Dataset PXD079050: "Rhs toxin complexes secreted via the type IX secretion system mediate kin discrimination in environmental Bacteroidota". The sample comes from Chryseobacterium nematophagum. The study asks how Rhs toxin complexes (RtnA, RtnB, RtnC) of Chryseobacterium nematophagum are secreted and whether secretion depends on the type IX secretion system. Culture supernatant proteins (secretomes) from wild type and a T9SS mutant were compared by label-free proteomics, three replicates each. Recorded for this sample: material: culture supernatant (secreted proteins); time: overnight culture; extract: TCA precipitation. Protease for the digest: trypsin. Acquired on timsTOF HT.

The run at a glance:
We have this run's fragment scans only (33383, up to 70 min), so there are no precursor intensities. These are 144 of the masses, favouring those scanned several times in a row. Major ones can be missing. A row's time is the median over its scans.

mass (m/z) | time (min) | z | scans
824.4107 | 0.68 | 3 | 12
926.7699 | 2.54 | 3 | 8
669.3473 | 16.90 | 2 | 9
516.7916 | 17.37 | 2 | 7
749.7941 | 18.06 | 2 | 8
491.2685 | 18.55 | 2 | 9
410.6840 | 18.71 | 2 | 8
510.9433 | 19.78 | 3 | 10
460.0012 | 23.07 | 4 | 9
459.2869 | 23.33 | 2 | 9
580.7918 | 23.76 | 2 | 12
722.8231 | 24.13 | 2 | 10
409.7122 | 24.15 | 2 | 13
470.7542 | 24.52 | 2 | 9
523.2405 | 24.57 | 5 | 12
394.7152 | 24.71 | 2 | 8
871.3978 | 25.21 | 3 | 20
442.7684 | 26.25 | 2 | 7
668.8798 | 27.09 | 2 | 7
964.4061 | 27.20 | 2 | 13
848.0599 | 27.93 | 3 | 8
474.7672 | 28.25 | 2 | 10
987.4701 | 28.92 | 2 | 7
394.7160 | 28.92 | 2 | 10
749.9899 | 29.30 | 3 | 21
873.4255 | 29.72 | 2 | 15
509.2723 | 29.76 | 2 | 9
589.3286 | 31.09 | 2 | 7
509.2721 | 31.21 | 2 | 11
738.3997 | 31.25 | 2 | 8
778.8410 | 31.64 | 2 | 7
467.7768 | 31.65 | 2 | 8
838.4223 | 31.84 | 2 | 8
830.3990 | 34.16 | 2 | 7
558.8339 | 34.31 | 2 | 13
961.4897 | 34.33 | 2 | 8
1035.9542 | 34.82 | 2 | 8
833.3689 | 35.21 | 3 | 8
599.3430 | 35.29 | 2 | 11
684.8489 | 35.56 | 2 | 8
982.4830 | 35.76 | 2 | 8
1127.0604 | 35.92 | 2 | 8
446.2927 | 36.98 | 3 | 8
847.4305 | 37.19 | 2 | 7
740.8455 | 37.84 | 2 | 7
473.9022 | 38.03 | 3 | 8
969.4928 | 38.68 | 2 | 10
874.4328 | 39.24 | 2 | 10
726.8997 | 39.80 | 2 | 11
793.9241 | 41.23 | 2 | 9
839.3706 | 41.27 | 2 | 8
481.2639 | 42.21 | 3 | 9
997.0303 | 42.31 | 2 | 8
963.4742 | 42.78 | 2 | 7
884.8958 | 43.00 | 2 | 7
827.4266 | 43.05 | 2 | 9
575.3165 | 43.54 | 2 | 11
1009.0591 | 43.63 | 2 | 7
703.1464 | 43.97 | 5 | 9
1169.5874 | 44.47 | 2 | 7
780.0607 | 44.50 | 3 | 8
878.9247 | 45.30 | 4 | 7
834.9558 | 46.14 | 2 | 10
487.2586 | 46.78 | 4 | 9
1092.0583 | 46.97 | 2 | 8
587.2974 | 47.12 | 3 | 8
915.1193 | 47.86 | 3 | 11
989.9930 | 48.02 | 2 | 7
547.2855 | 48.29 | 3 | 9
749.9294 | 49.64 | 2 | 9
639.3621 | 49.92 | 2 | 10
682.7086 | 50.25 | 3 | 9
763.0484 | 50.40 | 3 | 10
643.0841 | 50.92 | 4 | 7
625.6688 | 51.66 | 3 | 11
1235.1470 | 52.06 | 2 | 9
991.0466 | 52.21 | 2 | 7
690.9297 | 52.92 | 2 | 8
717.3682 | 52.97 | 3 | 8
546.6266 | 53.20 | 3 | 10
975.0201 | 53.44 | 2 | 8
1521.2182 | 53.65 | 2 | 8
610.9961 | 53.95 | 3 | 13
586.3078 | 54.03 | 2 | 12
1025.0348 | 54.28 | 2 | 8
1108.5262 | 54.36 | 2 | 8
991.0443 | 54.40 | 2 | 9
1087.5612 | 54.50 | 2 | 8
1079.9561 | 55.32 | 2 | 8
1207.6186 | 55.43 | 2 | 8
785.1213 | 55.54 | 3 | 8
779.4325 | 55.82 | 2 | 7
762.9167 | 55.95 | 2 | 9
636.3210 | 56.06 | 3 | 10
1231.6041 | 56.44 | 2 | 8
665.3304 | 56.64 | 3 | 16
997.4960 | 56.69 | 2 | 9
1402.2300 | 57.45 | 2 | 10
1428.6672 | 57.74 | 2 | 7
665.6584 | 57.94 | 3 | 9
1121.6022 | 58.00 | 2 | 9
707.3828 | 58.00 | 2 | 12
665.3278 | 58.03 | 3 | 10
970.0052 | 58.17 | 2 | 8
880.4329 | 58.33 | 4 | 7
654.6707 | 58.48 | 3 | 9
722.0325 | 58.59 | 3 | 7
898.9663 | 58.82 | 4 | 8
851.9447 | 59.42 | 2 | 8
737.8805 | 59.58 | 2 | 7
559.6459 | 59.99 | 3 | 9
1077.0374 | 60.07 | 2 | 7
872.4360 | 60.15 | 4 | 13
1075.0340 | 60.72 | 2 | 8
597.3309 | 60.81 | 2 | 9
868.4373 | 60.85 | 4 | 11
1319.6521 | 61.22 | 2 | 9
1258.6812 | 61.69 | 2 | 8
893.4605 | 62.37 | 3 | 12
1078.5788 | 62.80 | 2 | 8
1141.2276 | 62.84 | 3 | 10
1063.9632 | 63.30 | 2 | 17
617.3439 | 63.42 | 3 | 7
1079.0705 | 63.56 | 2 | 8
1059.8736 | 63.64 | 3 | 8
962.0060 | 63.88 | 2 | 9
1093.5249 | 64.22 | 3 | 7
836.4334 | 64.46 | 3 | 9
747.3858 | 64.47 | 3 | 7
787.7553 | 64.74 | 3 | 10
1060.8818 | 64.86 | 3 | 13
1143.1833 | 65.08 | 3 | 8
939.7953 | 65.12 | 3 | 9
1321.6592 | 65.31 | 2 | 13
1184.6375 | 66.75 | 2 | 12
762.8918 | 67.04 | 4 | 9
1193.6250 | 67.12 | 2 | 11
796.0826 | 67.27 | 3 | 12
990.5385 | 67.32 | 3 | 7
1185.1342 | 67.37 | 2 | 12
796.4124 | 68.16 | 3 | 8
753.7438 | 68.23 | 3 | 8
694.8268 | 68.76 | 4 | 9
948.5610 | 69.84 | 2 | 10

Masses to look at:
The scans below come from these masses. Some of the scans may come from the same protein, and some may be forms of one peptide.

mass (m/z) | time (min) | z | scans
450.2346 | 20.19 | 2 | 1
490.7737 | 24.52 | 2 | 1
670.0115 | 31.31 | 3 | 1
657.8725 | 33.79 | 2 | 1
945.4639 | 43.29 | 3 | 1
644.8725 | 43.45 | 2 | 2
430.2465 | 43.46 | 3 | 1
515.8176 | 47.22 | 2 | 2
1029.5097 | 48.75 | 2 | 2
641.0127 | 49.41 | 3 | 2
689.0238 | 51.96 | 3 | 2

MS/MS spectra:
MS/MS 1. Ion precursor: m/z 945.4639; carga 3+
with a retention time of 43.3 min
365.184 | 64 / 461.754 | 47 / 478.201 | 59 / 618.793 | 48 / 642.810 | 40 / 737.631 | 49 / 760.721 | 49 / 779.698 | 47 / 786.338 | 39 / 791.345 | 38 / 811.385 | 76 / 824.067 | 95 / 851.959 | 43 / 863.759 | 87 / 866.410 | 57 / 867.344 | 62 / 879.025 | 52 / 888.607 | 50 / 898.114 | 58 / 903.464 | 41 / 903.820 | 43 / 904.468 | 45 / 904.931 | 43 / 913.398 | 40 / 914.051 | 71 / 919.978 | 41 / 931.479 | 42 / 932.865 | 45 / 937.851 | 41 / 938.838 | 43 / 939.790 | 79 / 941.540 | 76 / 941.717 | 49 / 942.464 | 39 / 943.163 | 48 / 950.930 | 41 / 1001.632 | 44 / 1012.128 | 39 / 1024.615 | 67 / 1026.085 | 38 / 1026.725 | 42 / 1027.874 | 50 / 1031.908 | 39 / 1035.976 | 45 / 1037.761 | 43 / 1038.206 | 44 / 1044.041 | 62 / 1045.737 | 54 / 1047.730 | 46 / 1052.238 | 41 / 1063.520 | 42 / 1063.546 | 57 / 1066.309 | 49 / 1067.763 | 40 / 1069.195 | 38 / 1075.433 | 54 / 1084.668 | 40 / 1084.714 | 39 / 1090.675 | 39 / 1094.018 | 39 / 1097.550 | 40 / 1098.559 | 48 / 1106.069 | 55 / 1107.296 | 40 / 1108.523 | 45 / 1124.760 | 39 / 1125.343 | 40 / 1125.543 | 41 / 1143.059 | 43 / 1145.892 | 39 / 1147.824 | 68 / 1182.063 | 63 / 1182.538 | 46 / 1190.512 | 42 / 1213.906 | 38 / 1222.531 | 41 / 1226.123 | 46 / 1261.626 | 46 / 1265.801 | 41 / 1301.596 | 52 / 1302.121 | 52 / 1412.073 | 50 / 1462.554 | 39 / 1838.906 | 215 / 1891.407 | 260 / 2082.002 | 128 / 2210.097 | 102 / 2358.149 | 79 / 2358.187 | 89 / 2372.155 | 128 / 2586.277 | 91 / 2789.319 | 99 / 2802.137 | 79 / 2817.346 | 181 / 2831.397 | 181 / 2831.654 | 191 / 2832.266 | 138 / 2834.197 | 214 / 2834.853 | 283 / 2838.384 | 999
Interpretation: TFNDFKKDPFATVRPMMTQDVMSK - very likely
From: GLPGLI family protein (D1632_01950, A0A3M7LDD4)
Fragment annotation: [(365.184, "y3"), (1838.906, "y16"), (2082.002, "y18"), (2210.097, "y19"), (2586.277, "y22"), (478.201, "b4"), (791.345, "y7-NH3"), (939.790, "parent-NH3 3+")]

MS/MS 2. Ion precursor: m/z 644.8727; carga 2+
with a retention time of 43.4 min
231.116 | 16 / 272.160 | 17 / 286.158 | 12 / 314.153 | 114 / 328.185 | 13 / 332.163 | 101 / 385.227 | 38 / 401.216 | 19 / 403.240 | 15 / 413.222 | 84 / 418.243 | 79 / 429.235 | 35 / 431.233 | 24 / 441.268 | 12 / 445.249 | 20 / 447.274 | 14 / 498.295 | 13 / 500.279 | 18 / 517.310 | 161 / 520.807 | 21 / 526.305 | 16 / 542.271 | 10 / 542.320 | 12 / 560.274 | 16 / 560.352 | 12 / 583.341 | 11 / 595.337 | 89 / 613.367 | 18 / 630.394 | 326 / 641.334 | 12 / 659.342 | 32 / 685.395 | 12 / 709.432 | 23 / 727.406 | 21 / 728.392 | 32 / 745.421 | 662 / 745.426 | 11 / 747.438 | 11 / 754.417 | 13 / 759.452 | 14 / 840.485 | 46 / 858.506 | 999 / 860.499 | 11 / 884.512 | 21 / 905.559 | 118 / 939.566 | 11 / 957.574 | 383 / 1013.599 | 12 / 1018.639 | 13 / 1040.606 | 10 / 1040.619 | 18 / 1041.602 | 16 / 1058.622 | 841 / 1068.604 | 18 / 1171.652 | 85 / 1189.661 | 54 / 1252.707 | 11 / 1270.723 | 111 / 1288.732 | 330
Interpretation: VMTVLDIVKDR - near certain
From: GLPGLI family protein (D1632_01950, A0A3M7LDD4)
Fragment annotation: [(418.243, "y3"), (517.310, "y4"), (630.394, "y5"), (745.421, "y6"), (858.506, "y7"), (957.574, "y8"), (1058.622, "y9"), (1189.661, "y10"), (595.337, "y10 2+"), (231.116, "b2"), (332.163, "b3"), (431.233, "b4"), (659.342, "b6"), (401.216, "y3-NH3"), (500.279, "y4-NH3"), (613.367, "y5-NH3"), (727.406, "y6-H2O"), (728.392, "y6-NH3"), (939.566, "y8-H2O"), (1040.606, "y9-H2O"), (1041.602, "y9-NH3"), (520.807, "y9-H2O 2+"), (1171.652, "y10-H2O"), (314.153, "b3-H2O"), (413.222, "b4-H2O"), (526.305, "b5-H2O"), (641.334, "b6-H2O"), (754.417, "b7-H2O"), (403.240, "a4"), (1288.732, "parent"), (328.185, "VLD internal"), (429.235, "TVLD internal"), (441.268, "VLDI internal"), (445.249, "MTVL internal")]

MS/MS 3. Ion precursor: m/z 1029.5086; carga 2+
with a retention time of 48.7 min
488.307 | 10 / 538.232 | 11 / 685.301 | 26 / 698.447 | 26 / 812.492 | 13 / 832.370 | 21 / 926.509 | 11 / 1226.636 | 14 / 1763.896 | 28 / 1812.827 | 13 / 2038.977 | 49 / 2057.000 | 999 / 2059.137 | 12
Interpretation: MYKDFFNANDNPIELVK - very likely
From: GLPGLI family protein (D1632_01950, A0A3M7LDD4)
Fragment annotation: [(488.307, "y4"), (698.447, "y6"), (812.492, "y7"), (1226.636, "y11"), (1763.896, "y15"), (538.232, "b4"), (685.301, "b5"), (832.370, "b6"), (1812.827, "b15")]

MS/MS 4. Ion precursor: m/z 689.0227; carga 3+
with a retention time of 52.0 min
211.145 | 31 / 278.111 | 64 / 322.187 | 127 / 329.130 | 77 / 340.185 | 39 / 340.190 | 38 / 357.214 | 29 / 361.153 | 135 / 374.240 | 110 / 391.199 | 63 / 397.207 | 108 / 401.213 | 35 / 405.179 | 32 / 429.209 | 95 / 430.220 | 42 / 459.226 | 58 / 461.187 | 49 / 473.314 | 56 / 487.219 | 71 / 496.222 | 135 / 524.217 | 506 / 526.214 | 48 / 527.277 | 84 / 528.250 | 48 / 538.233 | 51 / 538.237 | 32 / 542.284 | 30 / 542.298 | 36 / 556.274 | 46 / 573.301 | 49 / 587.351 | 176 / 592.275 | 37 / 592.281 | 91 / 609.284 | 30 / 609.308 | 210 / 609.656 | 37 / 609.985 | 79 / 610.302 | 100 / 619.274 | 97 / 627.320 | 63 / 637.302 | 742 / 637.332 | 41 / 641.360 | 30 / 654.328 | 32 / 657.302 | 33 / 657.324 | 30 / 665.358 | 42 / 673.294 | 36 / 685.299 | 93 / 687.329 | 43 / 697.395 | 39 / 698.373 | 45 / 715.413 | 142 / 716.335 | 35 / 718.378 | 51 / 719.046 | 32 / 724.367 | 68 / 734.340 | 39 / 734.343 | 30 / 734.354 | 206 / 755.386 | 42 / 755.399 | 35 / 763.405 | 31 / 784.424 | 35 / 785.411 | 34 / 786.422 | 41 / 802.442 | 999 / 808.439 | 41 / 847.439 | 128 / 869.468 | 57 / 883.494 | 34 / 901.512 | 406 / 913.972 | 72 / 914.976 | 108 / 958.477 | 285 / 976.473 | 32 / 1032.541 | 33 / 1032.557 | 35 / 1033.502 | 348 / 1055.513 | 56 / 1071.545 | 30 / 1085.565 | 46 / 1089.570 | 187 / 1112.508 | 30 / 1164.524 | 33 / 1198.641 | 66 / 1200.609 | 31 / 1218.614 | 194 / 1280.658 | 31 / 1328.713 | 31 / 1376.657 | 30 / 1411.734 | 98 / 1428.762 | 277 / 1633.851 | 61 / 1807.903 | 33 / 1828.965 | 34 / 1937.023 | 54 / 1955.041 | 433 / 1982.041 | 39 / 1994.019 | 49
Interpretation: M[+15.9949]VNYIPIEGMVSQNVLNK - near certain
From: DUF4403 family protein (D1632_02545, A0A3M7LI18)
Fragment annotation: [(374.240, "y3"), (473.314, "y4"), (587.351, "y5"), (715.413, "y6"), (802.442, "y7"), (901.512, "y8"), (1032.557, "y9"), (1089.570, "y10"), (1218.614, "y11"), (1428.762, "y13"), (361.153, "b3"), (524.217, "b4"), (637.302, "b5"), (734.354, "b6"), (847.439, "b7"), (976.473, "b8"), (1033.502, "b9"), (357.214, "y3-NH3"), (784.424, "y7-H2O"), (785.411, "y7-NH3"), (883.494, "y8-H2O"), (1200.609, "y11-H2O"), (1411.734, "y13-NH3"), (573.301, "b5-CH4SO"), (958.477, "b8-H2O"), (496.222, "a4"), (609.308, "a5"), (211.145, "IP internal"), (278.111, "NY internal"), (340.185, "PIE internal"), (391.199, "NYI internal"), (397.207, "PIEG internal"), (429.209, "VSQN internal"), (528.250, "PIEGM internal"), (627.320, "PIEGMV internal")]

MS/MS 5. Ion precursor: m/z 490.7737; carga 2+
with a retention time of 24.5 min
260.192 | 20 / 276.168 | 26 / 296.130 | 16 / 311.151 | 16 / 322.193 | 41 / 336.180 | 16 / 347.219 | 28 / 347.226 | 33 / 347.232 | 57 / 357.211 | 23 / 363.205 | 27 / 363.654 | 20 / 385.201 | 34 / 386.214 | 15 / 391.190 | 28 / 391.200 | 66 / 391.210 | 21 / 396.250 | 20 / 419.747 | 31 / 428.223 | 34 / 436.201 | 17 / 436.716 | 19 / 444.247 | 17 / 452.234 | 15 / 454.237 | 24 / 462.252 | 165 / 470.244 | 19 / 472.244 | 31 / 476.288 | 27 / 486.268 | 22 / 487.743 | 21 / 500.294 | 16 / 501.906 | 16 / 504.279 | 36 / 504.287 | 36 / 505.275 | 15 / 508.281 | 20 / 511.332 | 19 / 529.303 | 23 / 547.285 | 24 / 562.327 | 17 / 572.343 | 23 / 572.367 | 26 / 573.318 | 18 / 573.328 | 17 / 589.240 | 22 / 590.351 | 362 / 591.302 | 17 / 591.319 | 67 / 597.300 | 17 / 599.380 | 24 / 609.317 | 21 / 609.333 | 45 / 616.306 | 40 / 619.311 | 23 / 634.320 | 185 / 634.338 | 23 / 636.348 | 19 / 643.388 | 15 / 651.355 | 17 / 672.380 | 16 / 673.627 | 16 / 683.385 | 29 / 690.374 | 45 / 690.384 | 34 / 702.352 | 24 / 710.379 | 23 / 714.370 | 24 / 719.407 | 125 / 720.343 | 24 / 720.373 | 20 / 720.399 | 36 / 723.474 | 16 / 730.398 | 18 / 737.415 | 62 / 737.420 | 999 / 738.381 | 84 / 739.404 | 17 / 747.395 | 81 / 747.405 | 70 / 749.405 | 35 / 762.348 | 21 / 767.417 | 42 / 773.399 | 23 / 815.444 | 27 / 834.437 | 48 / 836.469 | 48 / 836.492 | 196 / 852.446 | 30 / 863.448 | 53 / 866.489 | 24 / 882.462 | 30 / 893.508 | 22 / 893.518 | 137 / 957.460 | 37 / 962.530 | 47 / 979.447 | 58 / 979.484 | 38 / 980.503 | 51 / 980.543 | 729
Interpretation: SGVFKDLSK - near certain
From: GLPGLI family protein (D1632_01950, A0A3M7LDD4)
Fragment annotation: [(347.232, "y3"), (462.252, "y4"), (590.351, "y5"), (737.420, "y6"), (836.492, "y7"), (893.508, "y8"), (391.200, "b4"), (634.320, "b6"), (747.405, "b7"), (834.437, "b8"), (444.247, "y4-H2O"), (572.343, "y5-H2O"), (573.328, "y5-NH3"), (719.407, "y6-H2O"), (720.399, "y6-NH3"), (616.306, "b6-H2O"), (363.205, "a4"), (980.543, "parent"), (357.211, "KDL internal"), (504.279, "FKDL internal")]

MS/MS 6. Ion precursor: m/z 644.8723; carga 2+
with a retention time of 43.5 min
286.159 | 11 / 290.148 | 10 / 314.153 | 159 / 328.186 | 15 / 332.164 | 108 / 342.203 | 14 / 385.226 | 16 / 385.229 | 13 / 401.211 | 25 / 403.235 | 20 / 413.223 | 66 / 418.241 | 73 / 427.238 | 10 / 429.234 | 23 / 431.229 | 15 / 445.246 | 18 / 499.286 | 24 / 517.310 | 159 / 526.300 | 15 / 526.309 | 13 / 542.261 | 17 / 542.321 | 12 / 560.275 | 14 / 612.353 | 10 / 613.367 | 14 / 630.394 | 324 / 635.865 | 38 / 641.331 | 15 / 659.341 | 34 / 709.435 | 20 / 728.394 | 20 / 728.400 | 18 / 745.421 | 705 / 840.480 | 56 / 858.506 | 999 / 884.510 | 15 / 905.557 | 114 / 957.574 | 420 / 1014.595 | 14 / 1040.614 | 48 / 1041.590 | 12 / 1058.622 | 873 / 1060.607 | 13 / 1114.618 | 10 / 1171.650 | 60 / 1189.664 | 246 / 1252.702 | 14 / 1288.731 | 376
Same precursor as scan 2 and at about the same time. Shared peaks include that scan's y3, y4, y5, y6, y7, y8, y9 and y10.
Interpretation: VMTVLDIVKDR - near certain
From: GLPGLI family protein (D1632_01950, A0A3M7LDD4)
Fragment annotation: [(290.148, "y2"), (418.241, "y3"), (517.310, "y4"), (630.394, "y5"), (745.421, "y6"), (858.506, "y7"), (957.574, "y8"), (1058.622, "y9"), (1189.664, "y10"), (332.164, "b3"), (431.229, "b4"), (659.341, "b6"), (1114.618, "b10"), (401.211, "y3-NH3"), (613.367, "y5-NH3"), (728.394, "y6-NH3"), (1040.614, "y9-H2O"), (1041.590, "y9-NH3"), (1171.650, "y10-H2O"), (314.153, "b3-H2O"), (413.223, "b4-H2O"), (526.309, "b5-H2O"), (641.331, "b6-H2O"), (403.235, "a4"), (635.865, "parent-H2O 2+"), (1288.731, "parent"), (328.186, "VLD internal"), (342.203, "LDI internal"), (429.234, "TVLD internal"), (445.246, "MTVL internal")]

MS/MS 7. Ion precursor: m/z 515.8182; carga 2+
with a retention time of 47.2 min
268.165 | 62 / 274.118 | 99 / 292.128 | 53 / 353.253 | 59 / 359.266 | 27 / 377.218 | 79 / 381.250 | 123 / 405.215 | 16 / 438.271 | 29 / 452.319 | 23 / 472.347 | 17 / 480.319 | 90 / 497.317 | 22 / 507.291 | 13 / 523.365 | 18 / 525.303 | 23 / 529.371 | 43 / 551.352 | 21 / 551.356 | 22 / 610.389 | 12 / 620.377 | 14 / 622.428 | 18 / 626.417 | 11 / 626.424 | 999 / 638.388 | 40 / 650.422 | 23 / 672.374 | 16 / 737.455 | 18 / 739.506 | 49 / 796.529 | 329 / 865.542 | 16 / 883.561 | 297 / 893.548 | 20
Interpretation: FSGLPGLIVK - near certain
From: GLPGLI family protein (D1632_01950, A0A3M7LDD4)
Fragment annotation: [(359.266, "y3"), (472.347, "y4"), (529.371, "y5"), (626.424, "y6"), (739.506, "y7"), (796.529, "y8"), (883.561, "y9"), (292.128, "b3"), (405.215, "b4"), (672.374, "b7"), (865.542, "y9-H2O"), (274.118, "b3-H2O"), (377.218, "a4"), (268.165, "GLP internal"), (381.250, "LPGL internal"), (480.319, "PGLIV internal")]

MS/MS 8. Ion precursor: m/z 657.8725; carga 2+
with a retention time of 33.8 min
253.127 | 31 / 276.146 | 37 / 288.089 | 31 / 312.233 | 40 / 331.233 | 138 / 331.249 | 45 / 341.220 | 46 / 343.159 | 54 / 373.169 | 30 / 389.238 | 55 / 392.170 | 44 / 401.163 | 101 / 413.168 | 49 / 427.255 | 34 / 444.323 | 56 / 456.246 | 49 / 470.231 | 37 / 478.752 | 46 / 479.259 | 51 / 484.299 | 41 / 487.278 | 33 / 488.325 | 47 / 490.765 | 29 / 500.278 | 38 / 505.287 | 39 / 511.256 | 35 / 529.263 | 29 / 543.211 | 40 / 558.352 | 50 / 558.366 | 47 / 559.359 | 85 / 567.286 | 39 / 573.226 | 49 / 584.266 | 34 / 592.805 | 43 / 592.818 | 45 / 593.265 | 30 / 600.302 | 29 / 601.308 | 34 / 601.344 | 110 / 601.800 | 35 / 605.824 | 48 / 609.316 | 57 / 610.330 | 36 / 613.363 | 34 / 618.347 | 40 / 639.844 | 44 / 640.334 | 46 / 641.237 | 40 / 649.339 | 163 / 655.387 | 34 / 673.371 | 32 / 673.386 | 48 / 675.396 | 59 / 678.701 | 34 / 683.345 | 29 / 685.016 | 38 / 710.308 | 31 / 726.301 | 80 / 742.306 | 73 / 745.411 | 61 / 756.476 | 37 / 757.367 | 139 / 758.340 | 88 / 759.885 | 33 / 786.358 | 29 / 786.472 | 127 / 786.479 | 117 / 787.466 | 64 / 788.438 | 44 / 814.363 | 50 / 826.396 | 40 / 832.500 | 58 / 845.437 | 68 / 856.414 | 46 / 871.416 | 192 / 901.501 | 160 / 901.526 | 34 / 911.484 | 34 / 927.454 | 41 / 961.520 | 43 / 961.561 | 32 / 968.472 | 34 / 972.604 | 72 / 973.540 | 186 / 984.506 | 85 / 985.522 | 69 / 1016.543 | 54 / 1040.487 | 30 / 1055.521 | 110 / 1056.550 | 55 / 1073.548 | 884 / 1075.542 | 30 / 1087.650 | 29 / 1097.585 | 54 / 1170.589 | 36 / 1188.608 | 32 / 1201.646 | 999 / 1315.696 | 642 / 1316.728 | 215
Interpretation: IKGDN[+0.9840]IDNILAK - near certain
From: DUF4403 family protein (D1632_02545, A0A3M7LI18)
Fragment annotation: [(331.233, "y3"), (444.323, "y4"), (558.366, "y5"), (673.386, "y6"), (786.472, "y7"), (901.501, "y8"), (1016.543, "y9"), (1073.548, "y10"), (1201.646, "y11"), (529.263, "b5"), (757.367, "b7"), (871.416, "b8"), (984.506, "b9"), (1097.585, "b10"), (655.387, "y6-H2O"), (1055.521, "y10-H2O"), (592.818, "y11-NH3 2+"), (511.256, "b5-H2O"), (341.220, "NIL internal"), (343.159, "IDN internal"), (456.246, "IDNI internal")]

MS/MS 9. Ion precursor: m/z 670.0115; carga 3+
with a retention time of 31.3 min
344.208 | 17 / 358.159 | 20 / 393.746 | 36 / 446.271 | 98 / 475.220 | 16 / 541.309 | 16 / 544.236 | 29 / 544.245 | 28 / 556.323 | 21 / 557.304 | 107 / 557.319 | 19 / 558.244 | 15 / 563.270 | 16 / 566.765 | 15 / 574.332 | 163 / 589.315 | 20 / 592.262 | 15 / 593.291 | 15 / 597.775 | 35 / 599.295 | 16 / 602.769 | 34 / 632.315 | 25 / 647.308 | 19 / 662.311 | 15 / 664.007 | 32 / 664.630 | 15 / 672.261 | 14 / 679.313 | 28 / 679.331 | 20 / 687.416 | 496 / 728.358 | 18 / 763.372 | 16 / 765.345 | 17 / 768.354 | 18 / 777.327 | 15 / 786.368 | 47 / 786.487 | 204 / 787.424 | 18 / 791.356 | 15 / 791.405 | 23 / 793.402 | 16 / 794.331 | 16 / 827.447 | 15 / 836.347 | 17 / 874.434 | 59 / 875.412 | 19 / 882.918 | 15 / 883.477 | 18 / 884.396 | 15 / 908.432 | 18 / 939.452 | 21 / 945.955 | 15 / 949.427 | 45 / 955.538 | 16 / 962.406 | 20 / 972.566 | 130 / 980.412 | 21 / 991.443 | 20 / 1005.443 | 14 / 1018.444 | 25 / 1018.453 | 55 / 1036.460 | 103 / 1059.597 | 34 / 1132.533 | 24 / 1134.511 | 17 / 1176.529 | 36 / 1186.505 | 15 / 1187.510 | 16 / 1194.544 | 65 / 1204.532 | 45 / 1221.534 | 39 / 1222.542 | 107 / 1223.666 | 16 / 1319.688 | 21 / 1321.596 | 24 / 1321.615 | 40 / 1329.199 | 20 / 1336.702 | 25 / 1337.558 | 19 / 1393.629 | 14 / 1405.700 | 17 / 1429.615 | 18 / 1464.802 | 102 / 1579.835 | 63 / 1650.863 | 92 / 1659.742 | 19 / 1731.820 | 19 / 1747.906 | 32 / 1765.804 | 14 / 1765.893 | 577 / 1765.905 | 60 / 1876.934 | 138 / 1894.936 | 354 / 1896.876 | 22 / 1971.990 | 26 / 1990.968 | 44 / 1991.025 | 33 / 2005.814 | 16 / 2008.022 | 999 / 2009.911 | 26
Interpretation: IEDADKNYSWVLQGNKK - near certain
From: GLPGLI family protein (D1632_01950, A0A3M7LDD4)
Fragment annotation: [(446.271, "y4"), (574.332, "y5"), (687.416, "y6"), (344.208, "y6 2+"), (786.487, "y7"), (393.746, "y7 2+"), (972.566, "y8"), (1059.597, "y9"), (1336.702, "y11"), (1464.802, "y12"), (1579.835, "y13"), (1650.863, "y14"), (1765.893, "y15"), (1894.936, "y16"), (632.315, "y16 3+"), (358.159, "b3"), (786.368, "b7"), (949.427, "b8"), (475.220, "b8 2+"), (1036.460, "b9"), (1222.542, "b10"), (1321.615, "b11"), (557.304, "y5-NH3"), (955.538, "y8-NH3"), (1319.688, "y11-NH3"), (1876.934, "y16-H2O"), (939.452, "y16-NH3 2+"), (768.354, "b7-H2O"), (1018.444, "b9-H2O"), (1204.532, "b10-H2O"), (602.769, "b10-H2O 2+"), (1194.544, "a10"), (664.007, "parent-H2O 3+"), (2008.022, "parent")]

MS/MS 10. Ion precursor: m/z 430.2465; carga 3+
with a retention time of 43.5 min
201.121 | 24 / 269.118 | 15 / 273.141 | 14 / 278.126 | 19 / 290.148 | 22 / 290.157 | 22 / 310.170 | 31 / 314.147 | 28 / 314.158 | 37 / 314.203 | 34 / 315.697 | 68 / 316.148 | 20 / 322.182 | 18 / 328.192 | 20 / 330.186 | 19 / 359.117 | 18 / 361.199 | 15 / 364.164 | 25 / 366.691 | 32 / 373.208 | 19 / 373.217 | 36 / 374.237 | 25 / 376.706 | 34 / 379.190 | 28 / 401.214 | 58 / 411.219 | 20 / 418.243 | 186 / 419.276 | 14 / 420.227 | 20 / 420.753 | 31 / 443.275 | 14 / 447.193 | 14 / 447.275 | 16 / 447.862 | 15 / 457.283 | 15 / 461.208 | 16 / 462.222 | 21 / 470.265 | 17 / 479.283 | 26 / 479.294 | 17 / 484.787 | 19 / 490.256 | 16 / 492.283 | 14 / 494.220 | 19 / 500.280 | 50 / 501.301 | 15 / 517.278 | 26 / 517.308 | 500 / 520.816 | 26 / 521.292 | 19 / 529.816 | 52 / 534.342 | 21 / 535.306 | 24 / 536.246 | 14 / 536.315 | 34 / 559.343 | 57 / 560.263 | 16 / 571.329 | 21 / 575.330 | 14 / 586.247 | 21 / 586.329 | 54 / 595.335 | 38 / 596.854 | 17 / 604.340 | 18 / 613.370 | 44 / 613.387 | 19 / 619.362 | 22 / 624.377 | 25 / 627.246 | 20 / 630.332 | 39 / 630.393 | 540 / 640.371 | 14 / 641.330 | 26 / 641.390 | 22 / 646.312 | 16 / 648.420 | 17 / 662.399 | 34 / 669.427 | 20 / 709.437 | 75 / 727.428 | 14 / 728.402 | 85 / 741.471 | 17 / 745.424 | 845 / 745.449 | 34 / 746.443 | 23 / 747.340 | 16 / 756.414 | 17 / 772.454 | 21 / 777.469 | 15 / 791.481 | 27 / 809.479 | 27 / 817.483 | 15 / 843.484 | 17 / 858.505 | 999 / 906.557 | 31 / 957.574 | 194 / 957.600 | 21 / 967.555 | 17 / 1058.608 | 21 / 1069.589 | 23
The same neutral mass as scan 6, in a different charge state and at about the same time. Recurring here: scan 6's y2, y3, y4, y5, y6, y7, y8 and y9.
Interpretation: VMTVLDIVKDR - near certain
From: GLPGLI family protein (D1632_01950, A0A3M7LDD4)
Fragment annotation: [(290.148, "y2"), (418.243, "y3"), (517.308, "y4"), (630.393, "y5"), (315.697, "y5 2+"), (745.424, "y6"), (373.217, "y6 2+"), (858.505, "y7"), (957.574, "y8"), (479.294, "y8 2+"), (1058.608, "y9"), (529.816, "y9 2+"), (595.335, "y10 2+"), (401.214, "y3-NH3"), (500.280, "y4-NH3"), (613.370, "y5-NH3"), (728.402, "y6-NH3"), (420.753, "y7-H2O 2+"), (520.816, "y9-H2O 2+"), (521.292, "y9-NH3 2+"), (586.329, "y10-H2O 2+"), (314.158, "b3-H2O"), (641.330, "b6-H2O")]

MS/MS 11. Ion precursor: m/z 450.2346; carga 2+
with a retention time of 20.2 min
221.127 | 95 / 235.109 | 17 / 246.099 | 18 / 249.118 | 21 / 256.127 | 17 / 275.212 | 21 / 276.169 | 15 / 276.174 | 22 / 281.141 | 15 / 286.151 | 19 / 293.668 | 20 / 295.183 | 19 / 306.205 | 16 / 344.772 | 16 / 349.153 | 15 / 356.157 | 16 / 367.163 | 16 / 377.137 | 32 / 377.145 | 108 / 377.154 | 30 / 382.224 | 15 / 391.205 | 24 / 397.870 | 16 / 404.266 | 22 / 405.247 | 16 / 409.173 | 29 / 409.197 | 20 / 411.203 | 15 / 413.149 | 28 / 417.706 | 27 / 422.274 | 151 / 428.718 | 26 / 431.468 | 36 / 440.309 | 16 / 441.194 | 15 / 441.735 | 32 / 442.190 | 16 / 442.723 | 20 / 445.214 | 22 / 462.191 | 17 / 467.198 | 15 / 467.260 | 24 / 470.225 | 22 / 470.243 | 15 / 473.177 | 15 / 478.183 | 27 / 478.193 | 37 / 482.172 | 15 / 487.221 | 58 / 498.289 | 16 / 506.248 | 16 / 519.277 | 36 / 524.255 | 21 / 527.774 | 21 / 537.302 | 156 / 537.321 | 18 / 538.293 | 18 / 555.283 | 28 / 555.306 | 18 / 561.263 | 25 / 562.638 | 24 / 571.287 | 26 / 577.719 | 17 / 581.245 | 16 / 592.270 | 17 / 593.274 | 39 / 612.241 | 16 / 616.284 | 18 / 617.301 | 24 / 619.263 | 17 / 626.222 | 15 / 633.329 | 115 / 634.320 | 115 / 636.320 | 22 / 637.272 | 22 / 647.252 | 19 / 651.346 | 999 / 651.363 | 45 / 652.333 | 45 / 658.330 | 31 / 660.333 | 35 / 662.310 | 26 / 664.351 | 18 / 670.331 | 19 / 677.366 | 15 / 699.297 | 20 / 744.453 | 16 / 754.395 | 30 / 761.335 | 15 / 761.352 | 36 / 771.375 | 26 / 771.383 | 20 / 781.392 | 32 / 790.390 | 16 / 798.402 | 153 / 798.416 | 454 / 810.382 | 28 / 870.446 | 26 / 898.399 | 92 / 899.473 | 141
Interpretation: TFNDFKK - near certain
From: GLPGLI family protein (D1632_01950, A0A3M7LDD4)
Fragment annotation: [(275.212, "y2"), (422.274, "y3"), (537.302, "y4"), (651.346, "y5"), (798.416, "y6"), (478.193, "b4"), (404.266, "y3-H2O"), (405.247, "y3-NH3"), (633.329, "y5-H2O"), (634.320, "y5-NH3"), (781.392, "y6-NH3"), (221.127, "a2"), (276.169, "FK internal"), (377.145, "FND internal")]

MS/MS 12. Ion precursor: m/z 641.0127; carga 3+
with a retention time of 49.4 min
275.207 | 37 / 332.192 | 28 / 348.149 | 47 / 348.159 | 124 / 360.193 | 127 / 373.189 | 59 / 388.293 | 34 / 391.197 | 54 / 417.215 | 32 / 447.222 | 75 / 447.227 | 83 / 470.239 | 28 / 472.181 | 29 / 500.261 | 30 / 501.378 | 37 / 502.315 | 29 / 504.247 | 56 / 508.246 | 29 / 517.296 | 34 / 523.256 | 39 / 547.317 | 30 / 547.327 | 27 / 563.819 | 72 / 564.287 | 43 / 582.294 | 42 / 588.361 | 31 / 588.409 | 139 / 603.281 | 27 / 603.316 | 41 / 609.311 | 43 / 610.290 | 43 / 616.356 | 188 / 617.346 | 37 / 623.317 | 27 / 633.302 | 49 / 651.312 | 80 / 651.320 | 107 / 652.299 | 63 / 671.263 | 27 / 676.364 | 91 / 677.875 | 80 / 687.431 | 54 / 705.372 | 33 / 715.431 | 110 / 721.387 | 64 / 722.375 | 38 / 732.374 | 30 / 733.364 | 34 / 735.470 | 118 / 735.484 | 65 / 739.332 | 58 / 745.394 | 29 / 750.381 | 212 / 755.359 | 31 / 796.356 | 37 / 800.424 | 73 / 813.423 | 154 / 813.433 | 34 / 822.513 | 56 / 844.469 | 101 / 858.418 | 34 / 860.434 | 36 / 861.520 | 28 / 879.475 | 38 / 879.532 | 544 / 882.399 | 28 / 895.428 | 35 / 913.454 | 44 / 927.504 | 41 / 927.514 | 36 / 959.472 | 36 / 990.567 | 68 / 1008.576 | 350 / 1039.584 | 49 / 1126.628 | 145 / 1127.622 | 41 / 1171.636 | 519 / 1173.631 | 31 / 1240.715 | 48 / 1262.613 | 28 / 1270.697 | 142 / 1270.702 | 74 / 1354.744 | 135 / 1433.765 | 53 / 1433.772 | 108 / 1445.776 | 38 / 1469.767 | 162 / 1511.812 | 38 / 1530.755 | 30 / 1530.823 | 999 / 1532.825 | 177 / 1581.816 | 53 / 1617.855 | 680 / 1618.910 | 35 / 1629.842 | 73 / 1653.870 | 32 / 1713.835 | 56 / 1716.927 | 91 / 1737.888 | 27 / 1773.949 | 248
Interpretation: FGVSPYVYEGSFSLLKK - near certain
From: DUF4403 family protein (D1632_02545, A0A3M7LI18)
Fragment annotation: [(275.207, "y2"), (388.293, "y3"), (501.378, "y4"), (588.409, "y5"), (735.470, "y6"), (822.513, "y7"), (879.532, "y8"), (1008.576, "y9"), (1171.636, "y10"), (1270.702, "y11"), (1433.765, "y12"), (1530.823, "y13"), (1617.855, "y14"), (1716.927, "y15"), (1773.949, "y16"), (391.197, "b4"), (651.312, "b6"), (750.381, "b7"), (913.454, "b8"), (861.520, "y8-H2O"), (990.567, "y9-H2O"), (800.424, "y14-H2O 2+"), (373.189, "b4-H2O"), (470.239, "b5-H2O"), (633.302, "b6-H2O"), (732.374, "b7-H2O"), (895.428, "b8-H2O"), (623.317, "a6"), (348.159, "SPY internal"), (360.193, "PYV internal"), (447.227, "VSPY internal"), (523.256, "PYVY internal"), (652.299, "PYVYE internal")]

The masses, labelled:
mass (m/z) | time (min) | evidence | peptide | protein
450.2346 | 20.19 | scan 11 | TFNDFKK | GLPGLI family protein (A0A3M7LDD4)
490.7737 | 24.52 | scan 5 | SGVFKDLSK | GLPGLI family protein (A0A3M7LDD4)
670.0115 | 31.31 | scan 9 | IEDADKNYSWVLQGNKK | GLPGLI family protein (A0A3M7LDD4)
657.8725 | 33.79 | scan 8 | IKGDN[+0.9840]IDNILAK | DUF4403 family protein (A0A3M7LI18)
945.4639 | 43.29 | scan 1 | TFNDFKKDPFATVRPMMTQDVMSK | GLPGLI family protein (A0A3M7LDD4)
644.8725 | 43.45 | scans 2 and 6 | VMTVLDIVKDR | GLPGLI family protein (A0A3M7LDD4)
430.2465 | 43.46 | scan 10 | VMTVLDIVKDR | GLPGLI family protein (A0A3M7LDD4)
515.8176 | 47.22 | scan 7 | FSGLPGLIVK | GLPGLI family protein (A0A3M7LDD4)
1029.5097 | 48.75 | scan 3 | MYKDFFNANDNPIELVK | GLPGLI family protein (A0A3M7LDD4)
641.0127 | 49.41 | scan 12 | FGVSPYVYEGSFSLLKK | DUF4403 family protein (A0A3M7LI18)
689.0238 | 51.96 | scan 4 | M[+15.9949]VNYIPIEGMVSQNVLNK | DUF4403 family protein (A0A3M7LI18)

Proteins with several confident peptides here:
- Scans 1, 2, 3, 5, 6, 7, 9, 10 and 11: 7 peptides of GLPGLI family protein (D1632_01950, A0A3M7LDD4). These scans cover residues 48-58, 83-91, 179-205, 236-259 and 278-294 of its 298 residues.
- Scans 4, 8 and 12: 3 peptides of DUF4403 family protein (D1632_02545, A0A3M7LI18). These scans cover residues 109-120, 167-184 and 416-432 of its 443 residues.